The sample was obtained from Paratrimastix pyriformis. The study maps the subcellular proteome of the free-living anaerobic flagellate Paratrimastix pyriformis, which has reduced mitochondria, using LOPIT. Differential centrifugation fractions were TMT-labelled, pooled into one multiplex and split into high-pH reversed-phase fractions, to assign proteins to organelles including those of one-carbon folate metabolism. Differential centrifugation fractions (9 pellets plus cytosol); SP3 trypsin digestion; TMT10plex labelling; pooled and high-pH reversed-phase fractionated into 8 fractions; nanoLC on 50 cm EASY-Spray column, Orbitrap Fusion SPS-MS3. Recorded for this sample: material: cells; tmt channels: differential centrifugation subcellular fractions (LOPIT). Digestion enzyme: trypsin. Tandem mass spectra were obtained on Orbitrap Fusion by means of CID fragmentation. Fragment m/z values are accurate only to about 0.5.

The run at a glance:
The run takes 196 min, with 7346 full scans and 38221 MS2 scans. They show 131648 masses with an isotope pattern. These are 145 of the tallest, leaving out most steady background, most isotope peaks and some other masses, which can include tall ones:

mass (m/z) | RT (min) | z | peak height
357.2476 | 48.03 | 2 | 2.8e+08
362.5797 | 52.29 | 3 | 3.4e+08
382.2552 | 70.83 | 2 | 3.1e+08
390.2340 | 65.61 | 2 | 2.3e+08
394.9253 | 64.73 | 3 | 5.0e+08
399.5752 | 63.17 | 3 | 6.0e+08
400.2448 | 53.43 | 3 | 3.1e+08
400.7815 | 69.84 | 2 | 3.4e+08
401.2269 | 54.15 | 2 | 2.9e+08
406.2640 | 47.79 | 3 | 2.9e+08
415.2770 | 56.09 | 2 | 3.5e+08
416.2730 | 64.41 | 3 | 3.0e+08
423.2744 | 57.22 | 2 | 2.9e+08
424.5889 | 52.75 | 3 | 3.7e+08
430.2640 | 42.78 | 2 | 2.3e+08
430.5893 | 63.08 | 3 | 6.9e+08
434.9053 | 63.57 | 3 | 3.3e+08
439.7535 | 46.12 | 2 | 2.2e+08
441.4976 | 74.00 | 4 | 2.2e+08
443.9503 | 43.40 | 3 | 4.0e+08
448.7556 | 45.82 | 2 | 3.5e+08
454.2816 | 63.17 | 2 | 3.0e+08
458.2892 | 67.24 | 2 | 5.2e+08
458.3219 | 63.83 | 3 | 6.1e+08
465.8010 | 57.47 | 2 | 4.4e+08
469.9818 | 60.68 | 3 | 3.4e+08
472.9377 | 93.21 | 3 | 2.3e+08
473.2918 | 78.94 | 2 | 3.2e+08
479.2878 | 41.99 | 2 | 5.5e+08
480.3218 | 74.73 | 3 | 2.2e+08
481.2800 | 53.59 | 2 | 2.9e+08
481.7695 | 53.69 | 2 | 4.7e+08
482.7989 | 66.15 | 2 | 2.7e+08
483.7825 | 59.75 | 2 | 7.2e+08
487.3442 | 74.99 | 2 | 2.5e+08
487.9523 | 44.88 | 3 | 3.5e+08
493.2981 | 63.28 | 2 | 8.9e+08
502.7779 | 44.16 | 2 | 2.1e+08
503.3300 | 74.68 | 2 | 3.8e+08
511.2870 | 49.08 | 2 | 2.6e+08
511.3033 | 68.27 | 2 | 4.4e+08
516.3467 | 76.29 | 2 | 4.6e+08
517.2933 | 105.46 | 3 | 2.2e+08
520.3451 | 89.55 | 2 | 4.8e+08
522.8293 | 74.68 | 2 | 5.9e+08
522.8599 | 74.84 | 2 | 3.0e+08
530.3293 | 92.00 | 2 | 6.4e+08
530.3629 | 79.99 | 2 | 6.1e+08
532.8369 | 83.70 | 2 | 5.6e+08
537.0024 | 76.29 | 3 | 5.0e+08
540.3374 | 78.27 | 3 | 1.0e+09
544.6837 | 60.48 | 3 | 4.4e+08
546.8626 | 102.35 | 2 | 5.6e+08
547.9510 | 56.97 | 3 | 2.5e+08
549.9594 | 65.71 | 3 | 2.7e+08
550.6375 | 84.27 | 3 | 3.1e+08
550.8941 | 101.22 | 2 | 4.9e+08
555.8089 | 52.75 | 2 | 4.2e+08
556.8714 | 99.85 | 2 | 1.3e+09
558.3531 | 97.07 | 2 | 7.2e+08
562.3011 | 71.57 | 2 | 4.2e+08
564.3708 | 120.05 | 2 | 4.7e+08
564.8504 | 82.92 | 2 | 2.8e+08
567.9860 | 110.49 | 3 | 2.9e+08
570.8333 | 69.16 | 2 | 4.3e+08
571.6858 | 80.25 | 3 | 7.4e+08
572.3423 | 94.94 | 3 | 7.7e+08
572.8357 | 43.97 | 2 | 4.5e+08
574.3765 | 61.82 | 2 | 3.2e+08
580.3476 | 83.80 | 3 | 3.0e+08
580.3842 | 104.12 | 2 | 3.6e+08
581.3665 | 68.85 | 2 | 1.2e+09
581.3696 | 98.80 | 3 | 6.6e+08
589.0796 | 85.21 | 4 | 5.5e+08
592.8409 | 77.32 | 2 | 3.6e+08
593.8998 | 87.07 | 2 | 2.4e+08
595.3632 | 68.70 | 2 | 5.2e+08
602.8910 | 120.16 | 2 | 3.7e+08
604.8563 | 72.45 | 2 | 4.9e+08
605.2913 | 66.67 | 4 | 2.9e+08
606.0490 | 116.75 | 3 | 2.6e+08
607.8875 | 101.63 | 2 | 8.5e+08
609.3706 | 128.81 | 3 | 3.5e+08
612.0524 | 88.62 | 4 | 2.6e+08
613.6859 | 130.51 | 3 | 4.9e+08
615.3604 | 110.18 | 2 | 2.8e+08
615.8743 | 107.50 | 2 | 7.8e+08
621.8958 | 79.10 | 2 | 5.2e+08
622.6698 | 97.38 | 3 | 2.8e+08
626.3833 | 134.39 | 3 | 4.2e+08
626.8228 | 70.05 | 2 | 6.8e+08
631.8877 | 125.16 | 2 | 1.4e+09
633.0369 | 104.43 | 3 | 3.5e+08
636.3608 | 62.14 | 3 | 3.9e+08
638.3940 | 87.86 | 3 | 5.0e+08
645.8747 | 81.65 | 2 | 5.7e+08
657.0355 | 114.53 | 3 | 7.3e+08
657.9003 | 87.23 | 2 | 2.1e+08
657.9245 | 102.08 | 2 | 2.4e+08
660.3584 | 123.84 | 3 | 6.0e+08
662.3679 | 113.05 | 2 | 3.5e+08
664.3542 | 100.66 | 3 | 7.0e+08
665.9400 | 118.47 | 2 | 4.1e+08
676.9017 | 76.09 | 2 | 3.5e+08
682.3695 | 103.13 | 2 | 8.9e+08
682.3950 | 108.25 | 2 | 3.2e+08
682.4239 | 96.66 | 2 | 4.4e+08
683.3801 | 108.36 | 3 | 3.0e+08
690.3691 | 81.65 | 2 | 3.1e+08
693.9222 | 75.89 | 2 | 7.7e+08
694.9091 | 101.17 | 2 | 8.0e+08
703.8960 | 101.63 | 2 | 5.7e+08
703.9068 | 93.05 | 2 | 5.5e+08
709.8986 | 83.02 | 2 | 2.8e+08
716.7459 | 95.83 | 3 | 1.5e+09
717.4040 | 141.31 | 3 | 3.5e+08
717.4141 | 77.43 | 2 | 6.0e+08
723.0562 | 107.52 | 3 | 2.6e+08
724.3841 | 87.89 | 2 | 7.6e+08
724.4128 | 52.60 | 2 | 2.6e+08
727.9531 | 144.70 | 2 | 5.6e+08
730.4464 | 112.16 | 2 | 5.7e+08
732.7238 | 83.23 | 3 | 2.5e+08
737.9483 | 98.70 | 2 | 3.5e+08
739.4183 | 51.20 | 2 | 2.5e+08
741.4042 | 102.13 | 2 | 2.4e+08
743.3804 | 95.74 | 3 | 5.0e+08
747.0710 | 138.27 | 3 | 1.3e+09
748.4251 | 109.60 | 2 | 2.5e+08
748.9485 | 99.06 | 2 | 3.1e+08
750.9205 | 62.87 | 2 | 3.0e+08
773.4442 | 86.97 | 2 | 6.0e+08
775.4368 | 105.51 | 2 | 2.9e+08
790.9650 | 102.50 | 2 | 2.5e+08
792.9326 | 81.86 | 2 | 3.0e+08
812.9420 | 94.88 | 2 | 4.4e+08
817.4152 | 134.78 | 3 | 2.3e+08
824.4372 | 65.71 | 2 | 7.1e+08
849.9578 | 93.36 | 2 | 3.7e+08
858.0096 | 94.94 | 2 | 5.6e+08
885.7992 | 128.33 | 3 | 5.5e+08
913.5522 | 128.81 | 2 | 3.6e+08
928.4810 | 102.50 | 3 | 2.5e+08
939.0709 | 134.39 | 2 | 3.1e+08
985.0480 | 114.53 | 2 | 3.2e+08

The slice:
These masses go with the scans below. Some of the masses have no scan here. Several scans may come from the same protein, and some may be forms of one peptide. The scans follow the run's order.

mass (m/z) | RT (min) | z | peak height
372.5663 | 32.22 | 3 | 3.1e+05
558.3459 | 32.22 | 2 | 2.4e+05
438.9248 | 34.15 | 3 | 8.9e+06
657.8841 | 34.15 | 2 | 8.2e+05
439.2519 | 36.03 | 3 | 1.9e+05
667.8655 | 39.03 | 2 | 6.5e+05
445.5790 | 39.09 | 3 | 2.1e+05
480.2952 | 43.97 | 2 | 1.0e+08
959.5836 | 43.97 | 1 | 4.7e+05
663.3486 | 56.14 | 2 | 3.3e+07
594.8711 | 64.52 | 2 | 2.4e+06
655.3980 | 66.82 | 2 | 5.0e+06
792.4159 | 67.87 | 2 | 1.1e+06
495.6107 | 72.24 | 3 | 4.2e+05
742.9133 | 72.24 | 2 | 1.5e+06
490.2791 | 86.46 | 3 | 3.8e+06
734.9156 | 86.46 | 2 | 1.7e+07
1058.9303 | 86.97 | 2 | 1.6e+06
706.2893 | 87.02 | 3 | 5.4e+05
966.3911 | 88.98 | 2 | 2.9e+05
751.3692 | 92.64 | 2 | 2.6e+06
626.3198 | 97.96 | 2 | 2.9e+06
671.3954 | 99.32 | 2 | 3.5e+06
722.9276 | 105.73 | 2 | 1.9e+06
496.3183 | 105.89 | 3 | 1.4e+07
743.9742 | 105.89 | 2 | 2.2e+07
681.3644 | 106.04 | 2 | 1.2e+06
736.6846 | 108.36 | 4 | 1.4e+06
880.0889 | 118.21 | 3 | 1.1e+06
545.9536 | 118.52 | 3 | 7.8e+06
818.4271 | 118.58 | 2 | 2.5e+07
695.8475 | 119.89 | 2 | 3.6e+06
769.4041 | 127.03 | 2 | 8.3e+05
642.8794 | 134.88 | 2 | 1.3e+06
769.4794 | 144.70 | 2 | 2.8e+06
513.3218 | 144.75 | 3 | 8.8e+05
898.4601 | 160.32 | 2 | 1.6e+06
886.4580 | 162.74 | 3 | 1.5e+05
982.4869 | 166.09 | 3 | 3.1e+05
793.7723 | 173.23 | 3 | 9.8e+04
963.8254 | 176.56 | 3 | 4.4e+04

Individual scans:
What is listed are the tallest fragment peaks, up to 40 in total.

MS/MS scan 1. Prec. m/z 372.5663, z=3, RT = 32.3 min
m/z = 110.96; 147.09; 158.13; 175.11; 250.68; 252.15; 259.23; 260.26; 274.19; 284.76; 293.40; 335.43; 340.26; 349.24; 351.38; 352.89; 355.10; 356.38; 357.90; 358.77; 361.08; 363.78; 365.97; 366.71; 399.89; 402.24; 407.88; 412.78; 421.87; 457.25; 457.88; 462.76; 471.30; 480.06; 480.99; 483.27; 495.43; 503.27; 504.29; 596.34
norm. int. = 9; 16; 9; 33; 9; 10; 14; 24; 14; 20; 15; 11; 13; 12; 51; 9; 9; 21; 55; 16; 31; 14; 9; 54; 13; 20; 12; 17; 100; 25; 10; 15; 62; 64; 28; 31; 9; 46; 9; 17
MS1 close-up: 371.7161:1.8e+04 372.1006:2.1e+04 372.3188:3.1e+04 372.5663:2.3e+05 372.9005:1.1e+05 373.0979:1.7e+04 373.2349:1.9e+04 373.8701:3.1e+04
Interpretation: (tmt)-RGGITQVR
Probability correct: 99%
Source protein: 40S ribosomal protein S28 (PAPYR_5970, A0ABQ8UGA9)
Matched peaks:
| m/z | ion |
|---|---|
| 158.13 | y1-17 |
| 175.11 | y1 |
| 250.68 | b3^2+ |
| 252.15 | y4^2+ |
| 274.19 | y2 |
| 357.90 | b5^2+ |
| 365.97 | y7^2+ |
| 366.71 | precursor-18^3+ |
| 402.24 | y3 |
| 421.87 | b6^2+ |
| 471.30 | b7^2+ |
| 483.27 | b3-17 |
| 503.27 | y4 |
| 504.29 | y4 13C |

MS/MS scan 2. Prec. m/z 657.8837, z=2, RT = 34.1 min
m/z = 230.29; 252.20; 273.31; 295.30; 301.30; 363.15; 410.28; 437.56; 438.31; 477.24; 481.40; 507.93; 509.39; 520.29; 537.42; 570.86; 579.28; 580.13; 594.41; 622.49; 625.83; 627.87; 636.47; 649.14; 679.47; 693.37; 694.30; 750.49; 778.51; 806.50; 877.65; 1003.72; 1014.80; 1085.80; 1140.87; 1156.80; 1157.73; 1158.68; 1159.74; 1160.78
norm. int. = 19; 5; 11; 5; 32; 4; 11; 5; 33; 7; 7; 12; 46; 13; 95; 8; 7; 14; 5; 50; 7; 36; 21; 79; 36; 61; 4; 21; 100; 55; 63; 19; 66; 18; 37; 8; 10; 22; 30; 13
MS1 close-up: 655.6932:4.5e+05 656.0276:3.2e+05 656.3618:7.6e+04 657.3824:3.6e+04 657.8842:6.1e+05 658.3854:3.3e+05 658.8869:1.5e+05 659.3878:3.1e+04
Interpretation: (tmt)-AHALGVPQHR
Probability correct: 99%
Source protein: Ubiquitin-activating enzyme E1 1 (PAPYR_214, A0ABQ8UWM5)
Matched peaks:
| m/z | ion |
|---|---|
| 273.31 | a1 |
| 295.30 | y2-17 |
| 301.30 | b1 |
| 410.28 | a2 |
| 438.31 | b2 |
| 481.40 | a3 |
| 507.93 | y9^2+ |
| 509.39 | b3 |
| 520.29 | y4-17 |
| 537.42 | y4 |
| 570.86 | b9^2+ |
| 594.41 | a4 |
| 622.49 | b4 |
| 636.47 | y5 |
| 649.14 | precursor-18^2+ |
| 679.47 | b5 |
| 693.37 | y6 |
| 694.30 | y6 13C |
| 750.49 | a6 |
| 778.51 | b6 |
| 806.50 | y7 |
| 877.65 | y8 |
| 1003.72 | b8 |
| 1014.80 | y9 |
| 1140.87 | b9 |

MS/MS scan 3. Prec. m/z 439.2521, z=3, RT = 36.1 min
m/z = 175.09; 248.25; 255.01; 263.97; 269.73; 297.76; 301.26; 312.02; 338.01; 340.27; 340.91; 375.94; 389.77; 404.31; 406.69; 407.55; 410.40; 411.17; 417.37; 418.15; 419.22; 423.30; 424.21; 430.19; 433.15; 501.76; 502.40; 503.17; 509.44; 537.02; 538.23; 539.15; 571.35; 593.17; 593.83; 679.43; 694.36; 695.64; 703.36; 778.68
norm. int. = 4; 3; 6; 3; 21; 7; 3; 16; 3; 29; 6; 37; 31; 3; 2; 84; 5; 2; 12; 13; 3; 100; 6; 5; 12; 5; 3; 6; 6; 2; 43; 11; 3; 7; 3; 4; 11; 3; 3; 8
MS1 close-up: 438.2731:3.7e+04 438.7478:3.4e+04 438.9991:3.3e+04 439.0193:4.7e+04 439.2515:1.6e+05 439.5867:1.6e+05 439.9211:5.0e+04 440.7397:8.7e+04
Compared with scan 2, this peptide measures about 0.98 Da heavier. Recurring here: that scan's b1, b3, b5, b6 and b9^2+.
Interpretation: (tmt)-AHALGVPQ(deam)HR
Probability correct: 95%
Source protein: Ubiquitin-activating enzyme E1 1 (PAPYR_214, A0ABQ8UWM5)
Matched peaks:
| m/z | ion |
|---|---|
| 175.09 | y1 |
| 269.73 | y4^2+ |
| 301.26 | b1 |
| 312.02 | y2 or b4^2+ |
| 340.27 | b5^2+ |
| 389.77 | b6^2+ |
| 404.31 | y7^2+ |
| 423.30 | y3-18 |
| 509.44 | b3 |
| 538.23 | y4 |
| 539.15 | y4 13C |
| 571.35 | b9^2+ |
| 679.43 | b5 |
| 694.36 | y6 |
| 778.68 | b6 |

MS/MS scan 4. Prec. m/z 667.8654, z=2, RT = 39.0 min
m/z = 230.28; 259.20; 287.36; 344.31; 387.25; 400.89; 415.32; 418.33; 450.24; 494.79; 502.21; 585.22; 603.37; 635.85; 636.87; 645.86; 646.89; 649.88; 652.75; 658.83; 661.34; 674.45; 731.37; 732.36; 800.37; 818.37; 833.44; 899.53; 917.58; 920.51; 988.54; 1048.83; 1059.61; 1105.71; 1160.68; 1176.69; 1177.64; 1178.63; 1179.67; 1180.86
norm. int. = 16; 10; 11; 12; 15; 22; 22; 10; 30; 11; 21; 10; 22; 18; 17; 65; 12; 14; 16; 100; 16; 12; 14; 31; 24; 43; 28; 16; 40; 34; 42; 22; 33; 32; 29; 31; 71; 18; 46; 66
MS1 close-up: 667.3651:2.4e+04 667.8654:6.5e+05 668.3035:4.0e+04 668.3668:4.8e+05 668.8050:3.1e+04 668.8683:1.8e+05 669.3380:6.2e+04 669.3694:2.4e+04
Interpretation: (tmt)-GGASTAGSVAATR
Probability correct: 99%
Source protein: Flagellar associated protein (PAPYR_9295, A0ABQ8U8S0)
Matched peaks:
| m/z | ion |
|---|---|
| 259.20 | a1 or y2-17 |
| 287.36 | b1 |
| 344.31 | b2 |
| 387.25 | a3 |
| 415.32 | b3 |
| 418.33 | y4 |
| 502.21 | b4 |
| 585.22 | b5-18 |
| 603.37 | b5 |
| 658.83 | precursor-18^2+ |
| 661.34 | y7 |
| 674.45 | b6 |
| 731.37 | b7 |
| 732.36 | y8 |
| 800.37 | b8-18 |
| 818.37 | b8 |
| 833.44 | y9 |
| 899.53 | b9-18 |
| 917.58 | b9 |
| 920.51 | y10 |
| 988.54 | b10 |
| 1059.61 | b11 |
| 1160.68 | b12 |

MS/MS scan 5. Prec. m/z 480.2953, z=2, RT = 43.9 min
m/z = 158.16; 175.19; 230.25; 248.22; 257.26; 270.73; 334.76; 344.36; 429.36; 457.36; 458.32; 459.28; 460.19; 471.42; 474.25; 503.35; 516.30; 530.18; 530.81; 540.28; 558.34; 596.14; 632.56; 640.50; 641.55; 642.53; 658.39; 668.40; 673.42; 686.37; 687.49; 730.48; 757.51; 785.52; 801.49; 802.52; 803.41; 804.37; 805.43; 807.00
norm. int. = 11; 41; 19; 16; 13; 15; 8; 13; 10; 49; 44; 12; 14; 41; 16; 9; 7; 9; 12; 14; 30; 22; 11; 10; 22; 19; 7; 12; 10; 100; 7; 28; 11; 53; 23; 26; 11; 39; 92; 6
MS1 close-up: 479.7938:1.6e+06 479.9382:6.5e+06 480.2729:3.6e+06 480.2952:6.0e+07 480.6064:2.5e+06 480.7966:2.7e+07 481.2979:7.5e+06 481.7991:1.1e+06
Interpretation: (tmt)-GGITQVR
Probability correct: 99%
Source protein: 40S ribosomal protein S28 (PAPYR_5970, A0ABQ8UGA9)
Matched peaks:
| m/z | ion |
|---|---|
| 158.16 | y1-17 |
| 175.19 | y1 |
| 257.26 | y2-17 |
| 344.36 | b2 |
| 429.36 | a3 |
| 457.36 | b3 |
| 471.42 | precursor-18^2+ |
| 503.35 | y4 |
| 558.34 | b4 |
| 658.39 | a5 |
| 668.40 | b5-18 |
| 673.42 | y6 |
| 686.37 | b5 |
| 687.49 | b5 13C |
| 757.51 | a6 |
| 785.52 | b6 |

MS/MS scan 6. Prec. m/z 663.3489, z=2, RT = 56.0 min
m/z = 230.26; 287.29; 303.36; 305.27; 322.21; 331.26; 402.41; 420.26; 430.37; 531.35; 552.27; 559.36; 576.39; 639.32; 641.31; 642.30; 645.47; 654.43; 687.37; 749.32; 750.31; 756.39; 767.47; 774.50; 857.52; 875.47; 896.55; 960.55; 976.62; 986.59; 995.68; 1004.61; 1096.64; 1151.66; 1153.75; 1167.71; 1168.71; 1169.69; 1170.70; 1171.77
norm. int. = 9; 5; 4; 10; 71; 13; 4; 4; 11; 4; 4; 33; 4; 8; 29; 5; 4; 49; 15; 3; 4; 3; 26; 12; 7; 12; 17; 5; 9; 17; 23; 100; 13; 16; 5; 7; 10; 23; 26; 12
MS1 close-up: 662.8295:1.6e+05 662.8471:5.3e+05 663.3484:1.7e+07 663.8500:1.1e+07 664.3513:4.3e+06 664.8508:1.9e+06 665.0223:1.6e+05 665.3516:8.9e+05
Interpretation: (tmt)-TVEQSTEFR
Probability correct: 99%
Source protein: Ubiquitin-activating enzyme E1 1 (PAPYR_214, A0ABQ8UWM5)
Matched peaks:
| m/z | ion |
|---|---|
| 303.36 | a1 |
| 305.27 | y2-17 |
| 322.21 | y2 |
| 331.26 | b1 |
| 402.41 | a2 |
| 430.37 | b2 |
| 531.35 | a3 |
| 552.27 | y4 |
| 559.36 | b3 |
| 639.32 | y5 |
| 654.43 | precursor-18^2+ |
| 687.37 | b4 |
| 749.32 | y6-18 |
| 756.39 | b5-18 |
| 767.47 | y6 |
| 774.50 | b5 |
| 857.52 | b6-18 |
| 875.47 | b6 |
| 896.55 | y7 |
| 976.62 | a7 |
| 986.59 | b7-18 |
| 995.68 | y8 |
| 1004.61 | b7 |
| 1151.66 | b8 |

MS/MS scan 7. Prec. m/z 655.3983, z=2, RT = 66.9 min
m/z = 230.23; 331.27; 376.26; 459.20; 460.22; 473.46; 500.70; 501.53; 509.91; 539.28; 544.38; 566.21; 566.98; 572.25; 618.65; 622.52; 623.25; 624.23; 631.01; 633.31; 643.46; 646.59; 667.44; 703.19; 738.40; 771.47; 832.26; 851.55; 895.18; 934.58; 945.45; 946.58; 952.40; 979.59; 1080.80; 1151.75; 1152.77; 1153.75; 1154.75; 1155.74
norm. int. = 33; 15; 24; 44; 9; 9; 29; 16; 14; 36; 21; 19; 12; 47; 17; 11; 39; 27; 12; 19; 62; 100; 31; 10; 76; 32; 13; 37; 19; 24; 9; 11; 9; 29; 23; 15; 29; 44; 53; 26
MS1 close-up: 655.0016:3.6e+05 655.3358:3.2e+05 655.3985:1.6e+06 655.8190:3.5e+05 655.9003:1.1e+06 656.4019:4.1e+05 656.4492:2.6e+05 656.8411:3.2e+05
Interpretation: (tmt)-TQIAQYK(tmt)
Probability correct: 99%
Source protein: Ubiquitin-activating enzyme E1 1 (PAPYR_214, A0ABQ8UWM5)
Matched peaks:
| m/z | ion |
|---|---|
| 331.27 | b1 |
| 376.26 | y1 |
| 459.20 | b2 |
| 460.22 | b2 13C |
| 539.28 | y2 |
| 544.38 | a3 |
| 572.25 | b3 |
| 643.46 | b4 |
| 646.59 | precursor-18^2+ |
| 667.44 | y3 |
| 738.40 | y4 |
| 771.47 | b5 |
| 851.55 | y5 |
| 934.58 | b6 |
| 979.59 | y6 |

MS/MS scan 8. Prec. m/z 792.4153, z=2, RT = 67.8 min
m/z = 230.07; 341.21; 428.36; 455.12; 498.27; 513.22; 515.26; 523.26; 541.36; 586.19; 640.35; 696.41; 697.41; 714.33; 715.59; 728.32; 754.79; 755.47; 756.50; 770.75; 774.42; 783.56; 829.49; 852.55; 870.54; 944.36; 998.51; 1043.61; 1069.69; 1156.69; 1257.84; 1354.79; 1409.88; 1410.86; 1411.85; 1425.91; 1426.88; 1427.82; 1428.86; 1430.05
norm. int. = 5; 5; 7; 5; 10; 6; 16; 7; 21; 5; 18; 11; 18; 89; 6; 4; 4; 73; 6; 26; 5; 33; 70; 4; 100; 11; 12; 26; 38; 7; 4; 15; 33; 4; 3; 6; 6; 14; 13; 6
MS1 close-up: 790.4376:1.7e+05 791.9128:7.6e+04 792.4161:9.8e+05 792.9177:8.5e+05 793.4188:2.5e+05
Interpretation: (tmt)-PTIVDDQAPQDR
Probability correct: 99%
Source protein: Serine/threonine-protein phosphatase (PAPYR_7373, A0ABQ8UFR1)
Matched peaks:
| m/z | ion |
|---|---|
| 428.36 | b2 |
| 498.27 | y4-17 |
| 515.26 | y4 |
| 523.26 | b3-18 |
| 541.36 | b3 |
| 586.19 | y5 |
| 640.35 | b4 |
| 696.41 | y6-18 |
| 697.41 | y6-17 |
| 714.33 | y6 |
| 755.47 | b5 |
| 756.50 | b5 13C |
| 783.56 | precursor-18^2+ |
| 829.49 | y7 |
| 852.55 | b6-18 |
| 870.54 | b6 |
| 944.36 | y8 |
| 998.51 | b7 |
| 1043.61 | y9 |
| 1069.69 | b8 |
| 1156.69 | y10 |
| 1257.84 | y11 |
| 1409.88 | b11 |
| 1410.86 | b11 13C |

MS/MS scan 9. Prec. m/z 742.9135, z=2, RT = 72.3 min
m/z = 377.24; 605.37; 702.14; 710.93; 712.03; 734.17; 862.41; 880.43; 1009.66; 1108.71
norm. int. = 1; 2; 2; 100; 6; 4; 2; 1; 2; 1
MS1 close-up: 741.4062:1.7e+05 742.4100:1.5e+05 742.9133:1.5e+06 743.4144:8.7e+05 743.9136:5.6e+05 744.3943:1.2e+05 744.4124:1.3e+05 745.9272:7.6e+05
Interpretation: (tmt)-M(ox)VFGAETQK(tmt)
Probability correct: 90%
Source protein: Ubiquitin-activating enzyme E1 1 (PAPYR_214, A0ABQ8UWM5)
Matched peaks:
| m/z | ion |
|---|---|
| 377.24 | b1 |
| 880.43 | b6 |
| 1009.66 | y7 |

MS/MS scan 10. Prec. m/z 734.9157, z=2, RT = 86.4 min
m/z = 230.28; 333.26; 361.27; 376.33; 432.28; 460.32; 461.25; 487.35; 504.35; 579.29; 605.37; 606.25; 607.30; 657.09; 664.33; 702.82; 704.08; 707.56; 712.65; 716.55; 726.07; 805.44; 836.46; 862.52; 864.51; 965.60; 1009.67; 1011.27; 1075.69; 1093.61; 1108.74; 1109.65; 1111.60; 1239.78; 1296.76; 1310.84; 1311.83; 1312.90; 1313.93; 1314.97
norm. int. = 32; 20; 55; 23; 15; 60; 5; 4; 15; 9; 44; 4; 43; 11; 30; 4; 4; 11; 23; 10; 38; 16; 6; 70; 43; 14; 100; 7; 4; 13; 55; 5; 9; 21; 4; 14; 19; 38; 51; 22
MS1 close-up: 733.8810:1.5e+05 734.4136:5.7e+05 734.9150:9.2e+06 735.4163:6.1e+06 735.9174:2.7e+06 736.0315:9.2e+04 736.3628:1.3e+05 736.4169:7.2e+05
Against scan 9, the neutral mass is about 16.00 Da lighter. Shared peaks include that scan's y7. Shifted by that mass: scan 9's b1 to 361.27, b6 to 864.51.
Interpretation: (tmt)-MVFGAETQK(tmt)
Probability correct: 99%
Source protein: Ubiquitin-activating enzyme E1 1 (PAPYR_214, A0ABQ8UWM5)
Matched peaks:
| m/z | ion |
|---|---|
| 333.26 | a1 |
| 361.27 | b1 |
| 376.33 | y1 |
| 432.28 | a2 |
| 460.32 | b2 |
| 461.25 | b2 13C |
| 487.35 | y2-17 |
| 504.35 | y2 |
| 579.29 | a3 |
| 605.37 | y3 |
| 606.25 | y3 13C |
| 607.30 | b3 |
| 664.33 | b4 |
| 716.55 | y4-18 |
| 726.07 | precursor-18^2+ |
| 805.44 | y5 |
| 836.46 | a6 |
| 862.52 | y6 |
| 864.51 | b6 |
| 965.60 | b7 |
| 1009.67 | y7 |
| 1075.69 | b8-18 |
| 1093.61 | b8 |
| 1108.74 | y8 |
| 1109.65 | y8 13C |

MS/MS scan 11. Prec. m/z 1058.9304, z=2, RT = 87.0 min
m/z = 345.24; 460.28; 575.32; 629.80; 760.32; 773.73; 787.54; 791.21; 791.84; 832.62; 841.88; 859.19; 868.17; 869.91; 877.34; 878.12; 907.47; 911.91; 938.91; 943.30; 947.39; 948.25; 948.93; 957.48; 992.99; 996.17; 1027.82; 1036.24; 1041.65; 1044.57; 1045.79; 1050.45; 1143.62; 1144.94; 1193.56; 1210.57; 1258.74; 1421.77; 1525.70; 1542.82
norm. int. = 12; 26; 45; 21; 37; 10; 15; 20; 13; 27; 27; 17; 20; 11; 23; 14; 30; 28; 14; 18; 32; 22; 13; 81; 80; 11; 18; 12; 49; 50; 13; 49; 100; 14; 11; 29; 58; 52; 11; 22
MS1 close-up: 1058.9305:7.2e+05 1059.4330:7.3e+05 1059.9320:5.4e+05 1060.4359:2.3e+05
Interpretation: (tmt)-DDDANFHVDYC(cam)TAC(cam)AN
Probability correct: 99%
Source protein: Ubiquitin-activating enzyme E1 1 (PAPYR_214, A0ABQ8UWM5)
Matched peaks:
| m/z | ion |
|---|---|
| 345.24 | b1 |
| 460.28 | b2 |
| 575.32 | b3 |
| 760.32 | b5 |
| 907.47 | b6 |
| 957.48 | b14^2+ |
| 992.99 | b15^2+ |
| 1044.57 | b7 |
| 1143.62 | b8 |
| 1193.56 | y10-17 |
| 1210.57 | y10 |
| 1258.74 | b9 |
| 1421.77 | b10 |
| 1525.70 | y13-17 |
| 1542.82 | y13 |

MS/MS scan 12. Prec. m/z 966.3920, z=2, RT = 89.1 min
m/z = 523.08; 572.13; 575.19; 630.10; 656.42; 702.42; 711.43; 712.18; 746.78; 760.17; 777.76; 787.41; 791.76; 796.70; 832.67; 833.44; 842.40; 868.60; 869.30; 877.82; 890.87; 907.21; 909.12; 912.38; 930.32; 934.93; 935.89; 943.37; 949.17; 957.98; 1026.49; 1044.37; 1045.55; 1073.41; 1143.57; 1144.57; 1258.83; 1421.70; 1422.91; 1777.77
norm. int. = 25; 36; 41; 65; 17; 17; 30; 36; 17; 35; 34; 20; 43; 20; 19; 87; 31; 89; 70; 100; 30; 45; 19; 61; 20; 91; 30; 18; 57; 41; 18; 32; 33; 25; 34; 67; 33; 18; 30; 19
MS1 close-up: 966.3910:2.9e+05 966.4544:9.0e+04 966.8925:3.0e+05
Compared with scan 11, the neutral mass is about 185.08 Da lighter. Shared peaks include that scan's b3, b5, b6, b7, b8 and b10.
Interpretation: (tmt)-DDDANFHVDYC(cam)TAC(cam)
Probability correct: 99%
Source protein: Ubiquitin-activating enzyme E1 1 (PAPYR_214, A0ABQ8UWM5)
Matched peaks:
| m/z | ion |
|---|---|
| 523.08 | b7^2+ |
| 575.19 | b3 |
| 702.42 | b10-18^2+ |
| 711.43 | b10^2+ |
| 760.17 | b5 |
| 907.21 | b6 |
| 1026.49 | b7-18 |
| 1044.37 | b7 |
| 1143.57 | b8 |
| 1421.70 | b10 |

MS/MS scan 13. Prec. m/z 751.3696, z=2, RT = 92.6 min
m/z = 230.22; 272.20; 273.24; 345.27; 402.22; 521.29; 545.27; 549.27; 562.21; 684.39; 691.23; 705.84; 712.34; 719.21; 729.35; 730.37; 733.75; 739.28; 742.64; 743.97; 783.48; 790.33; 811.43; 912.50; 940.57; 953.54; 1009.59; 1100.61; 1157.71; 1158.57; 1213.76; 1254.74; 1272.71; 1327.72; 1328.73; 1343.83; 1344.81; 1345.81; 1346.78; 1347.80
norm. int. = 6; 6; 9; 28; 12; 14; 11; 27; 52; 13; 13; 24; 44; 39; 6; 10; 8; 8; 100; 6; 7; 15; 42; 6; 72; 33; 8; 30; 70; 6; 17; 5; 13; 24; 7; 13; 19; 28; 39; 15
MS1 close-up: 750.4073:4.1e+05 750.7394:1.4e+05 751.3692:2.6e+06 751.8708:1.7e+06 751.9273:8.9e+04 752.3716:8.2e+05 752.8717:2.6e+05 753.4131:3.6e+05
Interpretation: (tmt)-DGFYVEC(cam)LNR
Probability correct: 99%
Source protein: Serine/threonine-protein phosphatase (PAPYR_7373, A0ABQ8UFR1)
Matched peaks:
| m/z | ion |
|---|---|
| 272.20 | y2-17 |
| 345.27 | b1 |
| 402.22 | b2 or y3 |
| 521.29 | a3 |
| 545.27 | y4-17 |
| 549.27 | b3 |
| 562.21 | y4 |
| 684.39 | a4 |
| 691.23 | y5 |
| 712.34 | b4 |
| 742.64 | precursor-18^2+ |
| 783.48 | a5 |
| 790.33 | y6 |
| 811.43 | b5 |
| 912.50 | a6 |
| 940.57 | b6 |
| 953.54 | y7 |
| 1100.61 | y8 |
| 1157.71 | y9 |
| 1158.57 | y9 13C |
| 1213.76 | b8 |
| 1327.72 | b9 |
| 1328.73 | b9 13C |

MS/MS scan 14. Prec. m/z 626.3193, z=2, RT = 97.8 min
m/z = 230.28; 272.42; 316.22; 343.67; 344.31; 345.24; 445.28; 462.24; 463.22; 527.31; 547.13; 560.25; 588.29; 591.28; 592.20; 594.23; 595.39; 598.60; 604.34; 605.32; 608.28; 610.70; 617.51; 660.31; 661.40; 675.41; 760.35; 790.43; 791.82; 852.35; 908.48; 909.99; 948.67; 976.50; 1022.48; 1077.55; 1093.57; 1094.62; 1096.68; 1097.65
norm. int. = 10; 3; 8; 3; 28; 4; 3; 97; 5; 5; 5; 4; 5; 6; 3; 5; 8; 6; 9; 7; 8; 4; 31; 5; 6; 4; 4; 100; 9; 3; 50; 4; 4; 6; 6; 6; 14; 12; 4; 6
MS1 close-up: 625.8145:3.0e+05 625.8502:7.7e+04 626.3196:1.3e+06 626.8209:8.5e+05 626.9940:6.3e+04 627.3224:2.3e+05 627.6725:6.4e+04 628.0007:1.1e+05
Interpretation: (tmt)-NPFSDWTR
Probability correct: 99%
Source protein: ATP synthase F0 subunit 8 (PAPYR_8644, A0ABQ8UBN6)
Matched peaks:
| m/z | ion |
|---|---|
| 316.22 | a1 |
| 344.31 | b1 |
| 445.28 | y3-17 |
| 462.24 | y3 |
| 463.22 | y3 13C |
| 588.29 | b3 |
| 617.51 | precursor-18^2+ |
| 675.41 | b4 |
| 790.43 | b5 |
| 908.48 | y7 |
| 976.50 | b6 |
| 1077.55 | b7 |

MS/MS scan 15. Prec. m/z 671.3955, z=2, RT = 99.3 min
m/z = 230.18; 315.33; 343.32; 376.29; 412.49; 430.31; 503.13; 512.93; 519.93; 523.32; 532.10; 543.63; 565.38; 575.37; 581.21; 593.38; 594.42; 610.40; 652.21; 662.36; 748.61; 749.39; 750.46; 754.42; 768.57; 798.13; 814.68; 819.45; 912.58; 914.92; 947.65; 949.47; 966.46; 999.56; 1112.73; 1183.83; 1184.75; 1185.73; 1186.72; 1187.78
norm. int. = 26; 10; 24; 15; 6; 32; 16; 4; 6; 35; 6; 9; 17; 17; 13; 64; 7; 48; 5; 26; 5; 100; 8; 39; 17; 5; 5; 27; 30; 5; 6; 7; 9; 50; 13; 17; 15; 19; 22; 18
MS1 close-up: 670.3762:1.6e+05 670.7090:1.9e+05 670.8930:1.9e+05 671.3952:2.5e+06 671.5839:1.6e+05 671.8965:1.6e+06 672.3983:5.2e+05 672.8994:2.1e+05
Interpretation: (tmt)-LSYPEFK(tmt)
Probability correct: 99%
Source protein: EF-hand domain-containing protein (PAPYR_4935, A0ABQ8UQZ5)
Matched peaks:
| m/z | ion |
|---|---|
| 315.33 | a1 |
| 343.32 | b1 |
| 376.29 | y1 |
| 412.49 | b2-18 |
| 430.31 | b2 |
| 523.32 | y2 |
| 565.38 | a3 |
| 575.37 | b3-18 |
| 593.38 | b3 |
| 594.42 | b3 13C |
| 652.21 | y3 |
| 662.36 | precursor-18^2+ |
| 749.39 | y4 |
| 750.46 | y4 13C |
| 819.45 | b5 |
| 912.58 | y5 |
| 949.47 | b6-17 |
| 966.46 | b6 |
| 999.56 | y6 |

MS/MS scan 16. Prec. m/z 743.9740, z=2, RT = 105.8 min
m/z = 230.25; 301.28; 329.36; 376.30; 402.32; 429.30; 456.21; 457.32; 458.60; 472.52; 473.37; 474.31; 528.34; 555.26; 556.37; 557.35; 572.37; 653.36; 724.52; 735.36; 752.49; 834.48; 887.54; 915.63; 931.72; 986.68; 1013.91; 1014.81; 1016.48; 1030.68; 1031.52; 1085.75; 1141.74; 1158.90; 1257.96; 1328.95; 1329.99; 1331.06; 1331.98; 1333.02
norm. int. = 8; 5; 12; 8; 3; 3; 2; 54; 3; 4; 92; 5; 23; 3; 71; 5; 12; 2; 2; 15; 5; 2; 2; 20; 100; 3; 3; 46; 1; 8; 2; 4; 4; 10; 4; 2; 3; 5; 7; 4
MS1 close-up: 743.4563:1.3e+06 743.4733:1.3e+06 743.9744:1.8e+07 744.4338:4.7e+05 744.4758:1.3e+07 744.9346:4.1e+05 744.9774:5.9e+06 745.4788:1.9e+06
Interpretation: (tmt)-VQVPVYVPK(tmt)
Probability correct: 99%
Source protein: Ubiquitin-activating enzyme E1 1 (PAPYR_214, A0ABQ8UWM5)
Matched peaks:
| m/z | ion |
|---|---|
| 301.28 | a1 |
| 329.36 | b1 |
| 376.30 | y1 |
| 429.30 | a2 |
| 457.32 | b2 |
| 473.37 | y2 |
| 474.31 | y2 13C |
| 528.34 | a3 |
| 556.37 | b3 |
| 557.35 | b3 13C |
| 572.37 | y3 |
| 653.36 | b4 |
| 752.49 | b5 |
| 915.63 | b6 |
| 931.72 | y6 |
| 986.68 | a7 |
| 1014.81 | b7 |
| 1030.68 | y7 |
| 1031.52 | y7 13C |
| 1141.74 | y8-17 |
| 1158.90 | y8 |

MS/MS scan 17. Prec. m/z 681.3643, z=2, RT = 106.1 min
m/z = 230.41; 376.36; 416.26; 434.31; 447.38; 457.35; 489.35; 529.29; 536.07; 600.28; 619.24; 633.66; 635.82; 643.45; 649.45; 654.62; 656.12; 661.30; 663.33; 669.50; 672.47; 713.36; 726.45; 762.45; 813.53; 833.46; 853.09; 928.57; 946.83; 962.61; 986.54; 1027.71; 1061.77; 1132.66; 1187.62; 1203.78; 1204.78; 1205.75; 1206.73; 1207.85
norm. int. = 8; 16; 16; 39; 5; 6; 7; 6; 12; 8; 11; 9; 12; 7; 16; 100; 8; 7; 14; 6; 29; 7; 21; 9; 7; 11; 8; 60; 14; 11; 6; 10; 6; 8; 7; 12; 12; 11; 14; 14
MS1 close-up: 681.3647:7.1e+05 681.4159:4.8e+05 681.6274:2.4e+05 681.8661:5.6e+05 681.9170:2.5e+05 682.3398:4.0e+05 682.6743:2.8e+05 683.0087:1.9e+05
Interpretation: (tmt)-GLGWGIDVC(cam)R
Probability correct: 99%
Source protein: Uncharacterized protein (PAPYR_3539, A0ABQ8ULU6)
Matched peaks:
| m/z | ion |
|---|---|
| 416.26 | y3-18 |
| 434.31 | y3 |
| 457.35 | b3 |
| 529.29 | y9-18^2+ |
| 643.45 | b4 |
| 672.47 | precursor-18^2+ |
| 813.53 | b6 |
| 928.57 | b7 |
| 962.61 | y8 |
| 1027.71 | b8 |
| 1187.62 | b9 |

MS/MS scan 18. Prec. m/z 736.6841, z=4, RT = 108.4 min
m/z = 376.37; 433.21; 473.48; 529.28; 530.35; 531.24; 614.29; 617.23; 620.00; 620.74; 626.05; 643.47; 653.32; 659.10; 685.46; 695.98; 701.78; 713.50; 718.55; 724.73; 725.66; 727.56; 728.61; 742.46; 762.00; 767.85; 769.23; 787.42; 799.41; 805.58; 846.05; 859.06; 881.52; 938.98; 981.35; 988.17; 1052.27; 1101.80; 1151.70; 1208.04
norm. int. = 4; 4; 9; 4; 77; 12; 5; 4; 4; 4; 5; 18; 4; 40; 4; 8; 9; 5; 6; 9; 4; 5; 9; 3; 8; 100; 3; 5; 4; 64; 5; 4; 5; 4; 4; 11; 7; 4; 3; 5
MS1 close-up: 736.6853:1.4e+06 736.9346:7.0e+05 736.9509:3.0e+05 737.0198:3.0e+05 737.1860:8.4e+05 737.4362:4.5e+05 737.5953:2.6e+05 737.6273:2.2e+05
Interpretation: (tmt)-K(tmt)PLLESGTTGTM(ox)ANVQVVLPGK(tmt)
Probability correct: 90%
Source protein: Ubiquitin-activating enzyme E1 1 (PAPYR_214, A0ABQ8UWM5)
Matched peaks:
| m/z | ion |
|---|---|
| 376.37 | y1 |
| 433.21 | y2 |
| 530.35 | y3 |
| 531.24 | y3 13C |
| 643.47 | y4 |
| 742.46 | y5 |
| 846.05 | b12^2+ |
| 988.17 | b15^2+ |
| 1052.27 | b16^2+ |
| 1101.80 | b17^2+ |

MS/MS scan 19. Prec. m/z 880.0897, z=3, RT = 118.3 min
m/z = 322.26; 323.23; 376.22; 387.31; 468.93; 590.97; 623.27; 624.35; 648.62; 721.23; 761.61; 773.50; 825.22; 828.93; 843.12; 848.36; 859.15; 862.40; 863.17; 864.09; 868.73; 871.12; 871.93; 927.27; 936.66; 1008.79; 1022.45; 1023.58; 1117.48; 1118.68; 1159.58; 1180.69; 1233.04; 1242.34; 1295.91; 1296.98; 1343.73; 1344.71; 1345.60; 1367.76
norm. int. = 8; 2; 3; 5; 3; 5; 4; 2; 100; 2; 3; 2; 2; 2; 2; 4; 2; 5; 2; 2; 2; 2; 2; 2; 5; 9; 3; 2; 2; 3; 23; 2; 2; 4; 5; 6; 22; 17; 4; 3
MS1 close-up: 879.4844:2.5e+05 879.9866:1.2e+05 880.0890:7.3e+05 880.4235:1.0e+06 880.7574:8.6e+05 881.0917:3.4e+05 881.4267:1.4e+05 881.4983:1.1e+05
Interpretation: (tmt)-K(tmt)GEYPFDPEYESDWDFR
Probability correct: 99%
Source protein: Uncharacterized protein (PAPYR_1529, A0ABQ8UYL8)
Matched peaks:
| m/z | ion |
|---|---|
| 322.26 | y2 |
| 387.31 | b3^2+ |
| 590.97 | b6^2+ |
| 623.27 | y4 |
| 624.35 | y4 13C |
| 648.62 | b7^2+ |
| 761.61 | b9^2+ |
| 936.66 | b4 |
| 1008.79 | b13^2+ |
| 1117.48 | y8 |
| 1180.69 | b6 |
| 1295.91 | b7 |
| 1343.73 | y10 |
| 1344.71 | y10 13C |

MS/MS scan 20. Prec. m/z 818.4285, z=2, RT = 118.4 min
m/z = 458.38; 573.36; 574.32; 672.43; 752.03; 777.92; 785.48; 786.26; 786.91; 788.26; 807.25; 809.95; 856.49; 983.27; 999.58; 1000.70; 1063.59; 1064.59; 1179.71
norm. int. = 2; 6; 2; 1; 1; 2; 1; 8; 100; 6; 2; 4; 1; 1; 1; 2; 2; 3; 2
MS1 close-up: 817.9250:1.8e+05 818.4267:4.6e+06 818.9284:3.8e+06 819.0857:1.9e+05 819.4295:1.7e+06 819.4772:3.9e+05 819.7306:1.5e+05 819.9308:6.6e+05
Interpretation: (tmt)-LDDVLALM(ox)ESER
Probability correct: 90%
Source protein: 40S ribosomal protein S28 (PAPYR_5970, A0ABQ8UGA9)
Matched peaks:
| m/z | ion |
|---|---|
| 458.38 | b2 |
| 573.36 | b3 |
| 574.32 | b3 13C |
| 672.43 | b4 |
| 785.48 | b5 |
| 856.49 | b6 |

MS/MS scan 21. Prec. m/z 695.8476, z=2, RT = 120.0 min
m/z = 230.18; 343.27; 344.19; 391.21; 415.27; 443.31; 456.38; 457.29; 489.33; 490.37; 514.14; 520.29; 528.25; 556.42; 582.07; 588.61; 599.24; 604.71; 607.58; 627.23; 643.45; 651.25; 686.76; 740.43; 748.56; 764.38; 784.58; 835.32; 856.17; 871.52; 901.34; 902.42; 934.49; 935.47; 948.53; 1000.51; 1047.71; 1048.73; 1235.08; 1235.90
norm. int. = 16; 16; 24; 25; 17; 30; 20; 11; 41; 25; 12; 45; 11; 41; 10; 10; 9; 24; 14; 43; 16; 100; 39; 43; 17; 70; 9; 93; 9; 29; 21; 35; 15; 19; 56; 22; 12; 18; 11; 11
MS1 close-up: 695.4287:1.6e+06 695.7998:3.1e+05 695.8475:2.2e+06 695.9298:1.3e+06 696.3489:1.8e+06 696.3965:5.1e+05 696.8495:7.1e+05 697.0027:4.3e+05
Interpretation: LDDVLALMESER
Probability correct: 99%
Source protein: 40S ribosomal protein S28 (PAPYR_5970, A0ABQ8UGA9)
Matched peaks:
| m/z | ion |
|---|---|
| 344.19 | b3 |
| 391.21 | y3 |
| 415.27 | a4 |
| 443.31 | b4 |
| 520.29 | y4 |
| 528.25 | a5 |
| 556.42 | b5 |
| 582.07 | y10^2+ |
| 627.23 | b6 |
| 651.25 | y5 |
| 686.76 | precursor-18^2+ |
| 740.43 | b7 |
| 764.38 | y6 |
| 835.32 | y7 |
| 871.52 | b8 |
| 948.53 | y8 |
| 1000.51 | b9 |
| 1047.71 | y9 |

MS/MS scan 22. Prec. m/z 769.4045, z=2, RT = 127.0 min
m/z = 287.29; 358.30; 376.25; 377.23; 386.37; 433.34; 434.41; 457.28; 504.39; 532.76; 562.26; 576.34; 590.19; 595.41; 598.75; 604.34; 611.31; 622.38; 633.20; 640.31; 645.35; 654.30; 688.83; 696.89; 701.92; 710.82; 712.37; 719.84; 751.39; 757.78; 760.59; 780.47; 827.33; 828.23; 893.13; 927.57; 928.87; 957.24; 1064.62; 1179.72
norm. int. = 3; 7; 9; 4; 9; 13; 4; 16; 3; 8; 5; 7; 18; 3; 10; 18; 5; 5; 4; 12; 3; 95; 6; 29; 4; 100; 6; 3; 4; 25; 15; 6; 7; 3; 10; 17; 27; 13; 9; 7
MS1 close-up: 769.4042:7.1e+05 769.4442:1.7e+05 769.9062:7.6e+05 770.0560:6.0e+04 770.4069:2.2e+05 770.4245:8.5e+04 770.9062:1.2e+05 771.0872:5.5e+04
Interpretation: (tmt)-FQQFFHDQIV
Probability correct: 99%
Source protein: Ubiquitin-activating enzyme E1 1 (PAPYR_214, A0ABQ8UWM5)
Matched peaks:
| m/z | ion |
|---|---|
| 457.28 | y4-17 |
| 532.76 | b6^2+ |
| 611.31 | y5 |
| 654.30 | b8^2+ |
| 710.82 | b9^2+ |
| 760.59 | precursor-18^2+ |
| 780.47 | b4 |
| 927.57 | b5 |
| 1064.62 | b6 |
| 1179.72 | b7 |

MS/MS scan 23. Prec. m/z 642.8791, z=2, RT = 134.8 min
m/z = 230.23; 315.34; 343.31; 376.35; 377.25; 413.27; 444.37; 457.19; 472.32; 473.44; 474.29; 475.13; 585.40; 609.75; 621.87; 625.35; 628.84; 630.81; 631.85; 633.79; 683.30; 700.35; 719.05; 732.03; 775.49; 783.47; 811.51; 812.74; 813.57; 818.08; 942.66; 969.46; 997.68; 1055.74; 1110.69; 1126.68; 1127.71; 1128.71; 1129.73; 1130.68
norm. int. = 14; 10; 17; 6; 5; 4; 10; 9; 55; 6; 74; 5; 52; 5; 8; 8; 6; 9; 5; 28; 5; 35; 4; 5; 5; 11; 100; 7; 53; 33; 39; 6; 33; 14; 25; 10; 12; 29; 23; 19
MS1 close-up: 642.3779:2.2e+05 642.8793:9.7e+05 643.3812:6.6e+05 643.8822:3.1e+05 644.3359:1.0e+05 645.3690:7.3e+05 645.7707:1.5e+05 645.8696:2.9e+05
Interpretation: (tmt)-LELPEWLR
Probability correct: 95%
Source protein: Adhesive plaque matrix protein (PAPYR_3585, A0ABQ8ULY4)
Matched peaks:
| m/z | ion |
|---|---|
| 315.34 | a1 |
| 343.31 | b1 |
| 444.37 | a2 |
| 457.19 | y3-17 |
| 472.32 | b2 |
| 473.44 | b2 13C |
| 474.29 | y3 |
| 475.13 | y3 13C |
| 585.40 | b3 |
| 633.79 | precursor-18^2+ |
| 683.30 | y5-17 |
| 700.35 | y5 |
| 783.47 | a5 |
| 811.51 | b5 |
| 813.57 | y6 |
| 942.66 | y7 |
| 997.68 | b6 |
| 1110.69 | b7 |

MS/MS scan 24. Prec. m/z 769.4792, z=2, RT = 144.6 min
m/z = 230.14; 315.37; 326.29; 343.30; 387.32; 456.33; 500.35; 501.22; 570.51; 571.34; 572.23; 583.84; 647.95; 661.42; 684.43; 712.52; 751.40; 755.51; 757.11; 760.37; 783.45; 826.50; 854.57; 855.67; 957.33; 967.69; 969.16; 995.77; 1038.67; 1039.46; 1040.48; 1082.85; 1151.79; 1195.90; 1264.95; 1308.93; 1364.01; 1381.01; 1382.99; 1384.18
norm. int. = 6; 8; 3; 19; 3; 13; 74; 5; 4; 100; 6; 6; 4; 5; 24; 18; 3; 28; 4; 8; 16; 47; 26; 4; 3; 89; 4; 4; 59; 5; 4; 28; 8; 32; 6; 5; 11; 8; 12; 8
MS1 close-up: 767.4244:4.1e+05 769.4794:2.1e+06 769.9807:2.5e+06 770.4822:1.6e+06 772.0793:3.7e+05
Interpretation: (tmt)-VDPELALALLVR
Probability correct: 95%
Source protein: Ctype lysozyme/alpha-lactalbumin superfamily protein (PAPYR_4983, A0ABQ8UIY0)
Matched peaks:
| m/z | ion |
|---|---|
| 387.32 | y3 |
| 500.35 | y4 |
| 501.22 | y4 13C |
| 571.34 | y5 |
| 572.23 | y5 13C |
| 684.43 | y6 |
| 755.51 | y7 or a5 |
| 783.45 | b5 |
| 854.57 | b6 |
| 855.67 | b6 13C |
| 967.69 | b7 |
| 1038.67 | b8 |
| 1151.79 | b9 |
| 1264.95 | b10 |
| 1364.01 | b11 |

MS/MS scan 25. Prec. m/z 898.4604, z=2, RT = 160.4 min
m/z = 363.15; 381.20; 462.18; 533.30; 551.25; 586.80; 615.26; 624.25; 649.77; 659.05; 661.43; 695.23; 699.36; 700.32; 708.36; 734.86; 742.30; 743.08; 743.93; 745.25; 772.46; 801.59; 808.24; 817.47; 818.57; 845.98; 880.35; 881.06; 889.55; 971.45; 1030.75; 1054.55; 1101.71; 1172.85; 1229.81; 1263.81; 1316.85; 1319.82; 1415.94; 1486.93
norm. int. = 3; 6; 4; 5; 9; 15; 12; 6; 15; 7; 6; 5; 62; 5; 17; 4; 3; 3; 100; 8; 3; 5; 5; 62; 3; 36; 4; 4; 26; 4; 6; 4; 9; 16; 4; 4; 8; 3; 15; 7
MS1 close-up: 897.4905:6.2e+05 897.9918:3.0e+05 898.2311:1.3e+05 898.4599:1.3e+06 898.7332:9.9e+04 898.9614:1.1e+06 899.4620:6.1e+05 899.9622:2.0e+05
Interpretation: unidentified

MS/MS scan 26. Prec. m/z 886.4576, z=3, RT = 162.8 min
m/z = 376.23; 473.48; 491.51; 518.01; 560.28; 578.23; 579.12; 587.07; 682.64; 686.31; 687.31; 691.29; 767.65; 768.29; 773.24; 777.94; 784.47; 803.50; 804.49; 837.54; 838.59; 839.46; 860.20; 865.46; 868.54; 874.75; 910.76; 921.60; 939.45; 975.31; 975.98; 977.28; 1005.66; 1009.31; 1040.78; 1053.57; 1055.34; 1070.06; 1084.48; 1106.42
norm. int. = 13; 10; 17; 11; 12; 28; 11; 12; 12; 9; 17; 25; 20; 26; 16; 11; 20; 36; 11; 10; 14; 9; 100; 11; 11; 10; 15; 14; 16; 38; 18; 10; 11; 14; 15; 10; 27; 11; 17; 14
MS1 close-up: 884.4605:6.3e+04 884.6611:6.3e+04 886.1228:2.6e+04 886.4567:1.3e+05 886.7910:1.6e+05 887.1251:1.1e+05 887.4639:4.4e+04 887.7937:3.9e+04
Interpretation: (tmt)-DELVSGFQWADGALTM(ox)LSDK(tmt)
Probability correct: 99%
Source protein: Glyoxylate reductase (PAPYR_9595, A0ABQ8UBM3)
Matched peaks:
| m/z | ion |
|---|---|
| 376.23 | y1 |
| 560.28 | y3-18 |
| 578.23 | y3 |
| 579.12 | y3 13C |
| 587.07 | b3 |
| 686.31 | b4 |
| 691.29 | y4 |
| 773.24 | b5 |
| 803.50 | b13^2+ |
| 838.59 | y5 |
| 839.46 | y5 13C |
| 860.20 | b14^2+ |
| 910.76 | b15^2+ |
| 939.45 | y6 |
| 975.31 | b16-18^2+ |
| 977.28 | b7 or y16-18^2+ |
| 1040.78 | b17^2+ |

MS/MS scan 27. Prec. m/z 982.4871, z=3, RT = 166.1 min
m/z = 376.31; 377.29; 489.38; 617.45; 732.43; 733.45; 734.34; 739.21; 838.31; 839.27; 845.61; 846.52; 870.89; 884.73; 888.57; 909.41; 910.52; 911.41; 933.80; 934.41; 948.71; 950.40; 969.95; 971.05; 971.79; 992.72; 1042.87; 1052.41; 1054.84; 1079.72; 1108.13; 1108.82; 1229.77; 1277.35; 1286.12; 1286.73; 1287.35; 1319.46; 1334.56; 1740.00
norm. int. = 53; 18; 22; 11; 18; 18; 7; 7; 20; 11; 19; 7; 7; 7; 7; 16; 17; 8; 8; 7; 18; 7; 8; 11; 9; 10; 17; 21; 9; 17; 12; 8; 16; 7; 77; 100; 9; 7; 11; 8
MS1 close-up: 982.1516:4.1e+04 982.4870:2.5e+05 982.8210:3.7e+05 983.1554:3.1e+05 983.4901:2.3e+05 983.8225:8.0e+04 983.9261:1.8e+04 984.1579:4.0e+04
Interpretation: (ac)-MEHIDAVAAATDDQDLQSFIDQIK(tmt)
Probability correct: 90%
Source protein: CUE domain-containing protein (PAPYR_6616, A0ABQ8UIP9)
Matched peaks:
| m/z | ion |
|---|---|
| 376.31 | y1 |
| 377.29 | y1 13C |
| 489.38 | y2 |
| 617.45 | y3 |
| 732.43 | y4 |
| 739.21 | b6 |
| 838.31 | b7 |
| 839.27 | b7 13C |
| 845.61 | y5 |
| 846.52 | y5 13C |
| 888.57 | y13-18^2+ |
| 909.41 | b8 |
| 933.80 | b17^2+ |
| 992.72 | y6 |
| 1054.84 | y17^2+ |
| 1079.72 | y7 |

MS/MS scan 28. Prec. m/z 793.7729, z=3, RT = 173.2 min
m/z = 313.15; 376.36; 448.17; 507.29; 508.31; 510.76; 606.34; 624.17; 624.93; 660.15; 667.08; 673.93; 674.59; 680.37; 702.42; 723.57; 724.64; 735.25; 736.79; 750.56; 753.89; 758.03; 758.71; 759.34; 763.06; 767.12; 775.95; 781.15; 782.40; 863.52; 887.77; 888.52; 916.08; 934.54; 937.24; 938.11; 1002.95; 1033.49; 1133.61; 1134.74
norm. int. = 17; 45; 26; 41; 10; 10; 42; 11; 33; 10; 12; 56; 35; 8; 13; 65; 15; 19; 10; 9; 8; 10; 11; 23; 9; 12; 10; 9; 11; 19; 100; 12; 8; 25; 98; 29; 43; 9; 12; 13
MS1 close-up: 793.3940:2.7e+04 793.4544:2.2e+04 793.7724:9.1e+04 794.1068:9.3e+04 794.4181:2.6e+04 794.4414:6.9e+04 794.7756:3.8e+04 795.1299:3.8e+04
Interpretation: (tmt)-LC(cam)PMAAFLGGVVAQEVMK(tmt)
Probability correct: 99%
Source protein: Ubiquitin-activating enzyme E1 1 (PAPYR_214, A0ABQ8UWM5)
Matched peaks:
| m/z | ion |
|---|---|
| 376.36 | y1 |
| 507.29 | y2 |
| 508.31 | y2 13C |
| 510.76 | b7^2+ |
| 606.34 | y3 |
| 624.17 | y10^2+ or b10^2+ |
| 673.93 | b11^2+ |
| 680.37 | y11^2+ |
| 723.57 | b12^2+ |
| 753.89 | y12^2+ |
| 759.34 | b13^2+ |
| 863.52 | y5 |
| 887.77 | b15^2+ |
| 934.54 | y6 |
| 937.24 | b16^2+ |
| 1002.95 | b17^2+ |
| 1033.49 | y7 |
| 1133.61 | b8 |

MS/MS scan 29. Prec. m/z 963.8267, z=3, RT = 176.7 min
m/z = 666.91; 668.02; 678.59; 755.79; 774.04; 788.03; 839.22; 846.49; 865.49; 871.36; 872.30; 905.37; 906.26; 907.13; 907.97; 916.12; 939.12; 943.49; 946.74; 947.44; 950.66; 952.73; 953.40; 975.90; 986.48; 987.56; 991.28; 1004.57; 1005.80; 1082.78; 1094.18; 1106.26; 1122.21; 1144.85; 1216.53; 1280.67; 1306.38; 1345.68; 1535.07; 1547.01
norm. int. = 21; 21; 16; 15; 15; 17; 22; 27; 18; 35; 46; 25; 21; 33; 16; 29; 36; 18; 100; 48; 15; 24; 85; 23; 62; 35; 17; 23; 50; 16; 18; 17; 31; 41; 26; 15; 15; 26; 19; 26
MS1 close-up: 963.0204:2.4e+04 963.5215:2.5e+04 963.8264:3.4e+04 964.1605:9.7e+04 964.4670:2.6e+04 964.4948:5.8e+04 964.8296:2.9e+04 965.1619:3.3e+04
Interpretation: (tmt)-NSFAQNVLDDLVMQVDPSNLEVGR
Probability correct: 60%
Source protein: Protein kinase domain-containing protein (PAPYR_2493, A0ABQ8UPG7), if the peptide is right
Matched peaks:
| m/z | ion |
|---|---|
| 839.22 | b13^2+ |
| 871.36 | y8 |
| 943.49 | b15-18^2+ |
| 950.66 | y17^2+ |
| 952.73 | b15^2+ |
| 986.48 | y9 |
| 987.56 | y9 13C |

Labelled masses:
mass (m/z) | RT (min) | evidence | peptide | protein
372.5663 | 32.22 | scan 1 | (tmt)-RGGITQVR | 40S ribosomal protein S28 (A0ABQ8UGA9)
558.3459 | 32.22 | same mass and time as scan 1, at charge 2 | (tmt)-RGGITQVR | 40S ribosomal protein S28 (A0ABQ8UGA9)
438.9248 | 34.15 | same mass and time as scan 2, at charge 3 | (tmt)-AHALGVPQHR | Ubiquitin-activating enzyme E1 1 (A0ABQ8UWM5)
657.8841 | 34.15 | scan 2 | (tmt)-AHALGVPQHR | Ubiquitin-activating enzyme E1 1 (A0ABQ8UWM5)
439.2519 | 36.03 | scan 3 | (tmt)-AHALGVPQ(deam)HR | Ubiquitin-activating enzyme E1 1 (A0ABQ8UWM5)
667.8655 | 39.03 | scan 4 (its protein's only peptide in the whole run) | (tmt)-GGASTAGSVAATR | Flagellar associated protein (A0ABQ8U8S0) (rests on one peptide)
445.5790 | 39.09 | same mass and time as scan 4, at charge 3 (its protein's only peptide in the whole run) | (tmt)-GGASTAGSVAATR | Flagellar associated protein (A0ABQ8U8S0) (rests on one peptide)
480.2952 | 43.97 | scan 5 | (tmt)-GGITQVR | 40S ribosomal protein S28 (A0ABQ8UGA9)
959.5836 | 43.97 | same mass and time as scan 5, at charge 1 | (tmt)-GGITQVR | 40S ribosomal protein S28 (A0ABQ8UGA9)
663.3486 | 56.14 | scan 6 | (tmt)-TVEQSTEFR | Ubiquitin-activating enzyme E1 1 (A0ABQ8UWM5)
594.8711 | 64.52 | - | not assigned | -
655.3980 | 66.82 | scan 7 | (tmt)-TQIAQYK(tmt) | Ubiquitin-activating enzyme E1 1 (A0ABQ8UWM5)
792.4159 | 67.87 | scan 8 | (tmt)-PTIVDDQAPQDR | Serine/threonine-protein phosphatase (A0ABQ8UFR1)
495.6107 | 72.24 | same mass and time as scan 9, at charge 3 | (tmt)-M(ox)VFGAETQK(tmt) | Ubiquitin-activating enzyme E1 1 (A0ABQ8UWM5)
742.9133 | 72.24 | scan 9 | (tmt)-M(ox)VFGAETQK(tmt) | Ubiquitin-activating enzyme E1 1 (A0ABQ8UWM5)
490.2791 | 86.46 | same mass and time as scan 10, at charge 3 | (tmt)-MVFGAETQK(tmt) | Ubiquitin-activating enzyme E1 1 (A0ABQ8UWM5)
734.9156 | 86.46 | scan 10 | (tmt)-MVFGAETQK(tmt) | Ubiquitin-activating enzyme E1 1 (A0ABQ8UWM5)
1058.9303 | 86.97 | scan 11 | (tmt)-DDDANFHVDYC(cam)TAC(cam)AN | Ubiquitin-activating enzyme E1 1 (A0ABQ8UWM5)
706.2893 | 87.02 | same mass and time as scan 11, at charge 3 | (tmt)-DDDANFHVDYC(cam)TAC(cam)AN | Ubiquitin-activating enzyme E1 1 (A0ABQ8UWM5)
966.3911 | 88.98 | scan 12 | (tmt)-DDDANFHVDYC(cam)TAC(cam) | Ubiquitin-activating enzyme E1 1 (A0ABQ8UWM5)
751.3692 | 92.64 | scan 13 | (tmt)-DGFYVEC(cam)LNR | Serine/threonine-protein phosphatase (A0ABQ8UFR1)
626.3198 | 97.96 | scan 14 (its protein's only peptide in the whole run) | (tmt)-NPFSDWTR | ATP synthase F0 subunit 8 (A0ABQ8UBN6) (rests on one peptide)
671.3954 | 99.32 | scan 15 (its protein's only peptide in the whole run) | (tmt)-LSYPEFK(tmt) | EF-hand domain-containing protein (A0ABQ8UQZ5) (rests on one peptide)
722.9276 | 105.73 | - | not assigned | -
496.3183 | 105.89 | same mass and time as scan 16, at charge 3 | (tmt)-VQVPVYVPK(tmt) | Ubiquitin-activating enzyme E1 1 (A0ABQ8UWM5)
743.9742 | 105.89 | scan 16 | (tmt)-VQVPVYVPK(tmt) | Ubiquitin-activating enzyme E1 1 (A0ABQ8UWM5)
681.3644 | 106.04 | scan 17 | (tmt)-GLGWGIDVC(cam)R | Uncharacterized protein (A0ABQ8ULU6)
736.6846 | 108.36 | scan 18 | (tmt)-K(tmt)PLLESGTTGTM(ox)ANVQVVLPGK(tmt) | Ubiquitin-activating enzyme E1 1 (A0ABQ8UWM5)
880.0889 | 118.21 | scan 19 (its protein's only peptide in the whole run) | (tmt)-K(tmt)GEYPFDPEYESDWDFR | Uncharacterized protein (A0ABQ8UYL8) (rests on one peptide)
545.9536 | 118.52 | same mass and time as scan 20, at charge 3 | (tmt)-LDDVLALM(ox)ESER | 40S ribosomal protein S28 (A0ABQ8UGA9)
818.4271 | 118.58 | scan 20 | (tmt)-LDDVLALM(ox)ESER | 40S ribosomal protein S28 (A0ABQ8UGA9)
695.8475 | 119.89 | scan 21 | LDDVLALMESER | 40S ribosomal protein S28 (A0ABQ8UGA9)
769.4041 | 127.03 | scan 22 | (tmt)-FQQFFHDQIV | Ubiquitin-activating enzyme E1 1 (A0ABQ8UWM5)
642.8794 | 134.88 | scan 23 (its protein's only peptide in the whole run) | (tmt)-LELPEWLR | Adhesive plaque matrix protein (A0ABQ8ULY4) (rests on one peptide)
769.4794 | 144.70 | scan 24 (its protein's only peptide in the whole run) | (tmt)-VDPELALALLVR | Ctype lysozyme/alpha-lactalbumin superfamily protein (A0ABQ8UIY0) (rests on one peptide)
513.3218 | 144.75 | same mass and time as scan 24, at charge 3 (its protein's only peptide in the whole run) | (tmt)-VDPELALALLVR | Ctype lysozyme/alpha-lactalbumin superfamily protein (A0ABQ8UIY0) (rests on one peptide)
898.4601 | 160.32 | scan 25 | not assigned | -
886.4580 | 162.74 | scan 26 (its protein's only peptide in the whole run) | (tmt)-DELVSGFQWADGALTM(ox)LSDK(tmt) | Glyoxylate reductase (A0ABQ8UBM3) (rests on one peptide)
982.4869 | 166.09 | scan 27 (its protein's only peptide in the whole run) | (ac)-MEHIDAVAAATDDQDLQSFIDQIK(tmt) | CUE domain-containing protein (A0ABQ8UIP9) (rests on one peptide)
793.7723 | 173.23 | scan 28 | (tmt)-LC(cam)PMAAFLGGVVAQEVMK(tmt) | Ubiquitin-activating enzyme E1 1 (A0ABQ8UWM5)
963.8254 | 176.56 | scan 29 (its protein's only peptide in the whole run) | (tmt)-NSFAQNVLDDLVMQVDPSNLEVGR (uncertain) | Protein kinase domain-containing protein (A0ABQ8UPG7), if the peptide is right (rests on one peptide)

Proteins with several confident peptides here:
- Scans 1, 5, 20 and 21: 3 peptides of 40S ribosomal protein S28 (PAPYR_5970, A0ABQ8UGA9). These scans cover residues 28-35 and 55-66 of its 72 residues.
- Scans 2, 3, 6, 7, 9, 10, 11, 12, 16, 18, 22 and 28: 10 peptides of Ubiquitin-activating enzyme E1 1 (PAPYR_214, A0ABQ8UWM5). These scans cover residues 412-429, 471-479, 610-631, 738-747, 798-807, 824-832, 886-901 and 978-993 of its 1119 residues.
- Scans 8 and 13: 2 peptides of Serine/threonine-protein phosphatase (PAPYR_7373, A0ABQ8UFR1). These scans cover residues 609-618 and 671-682 of its 844 residues.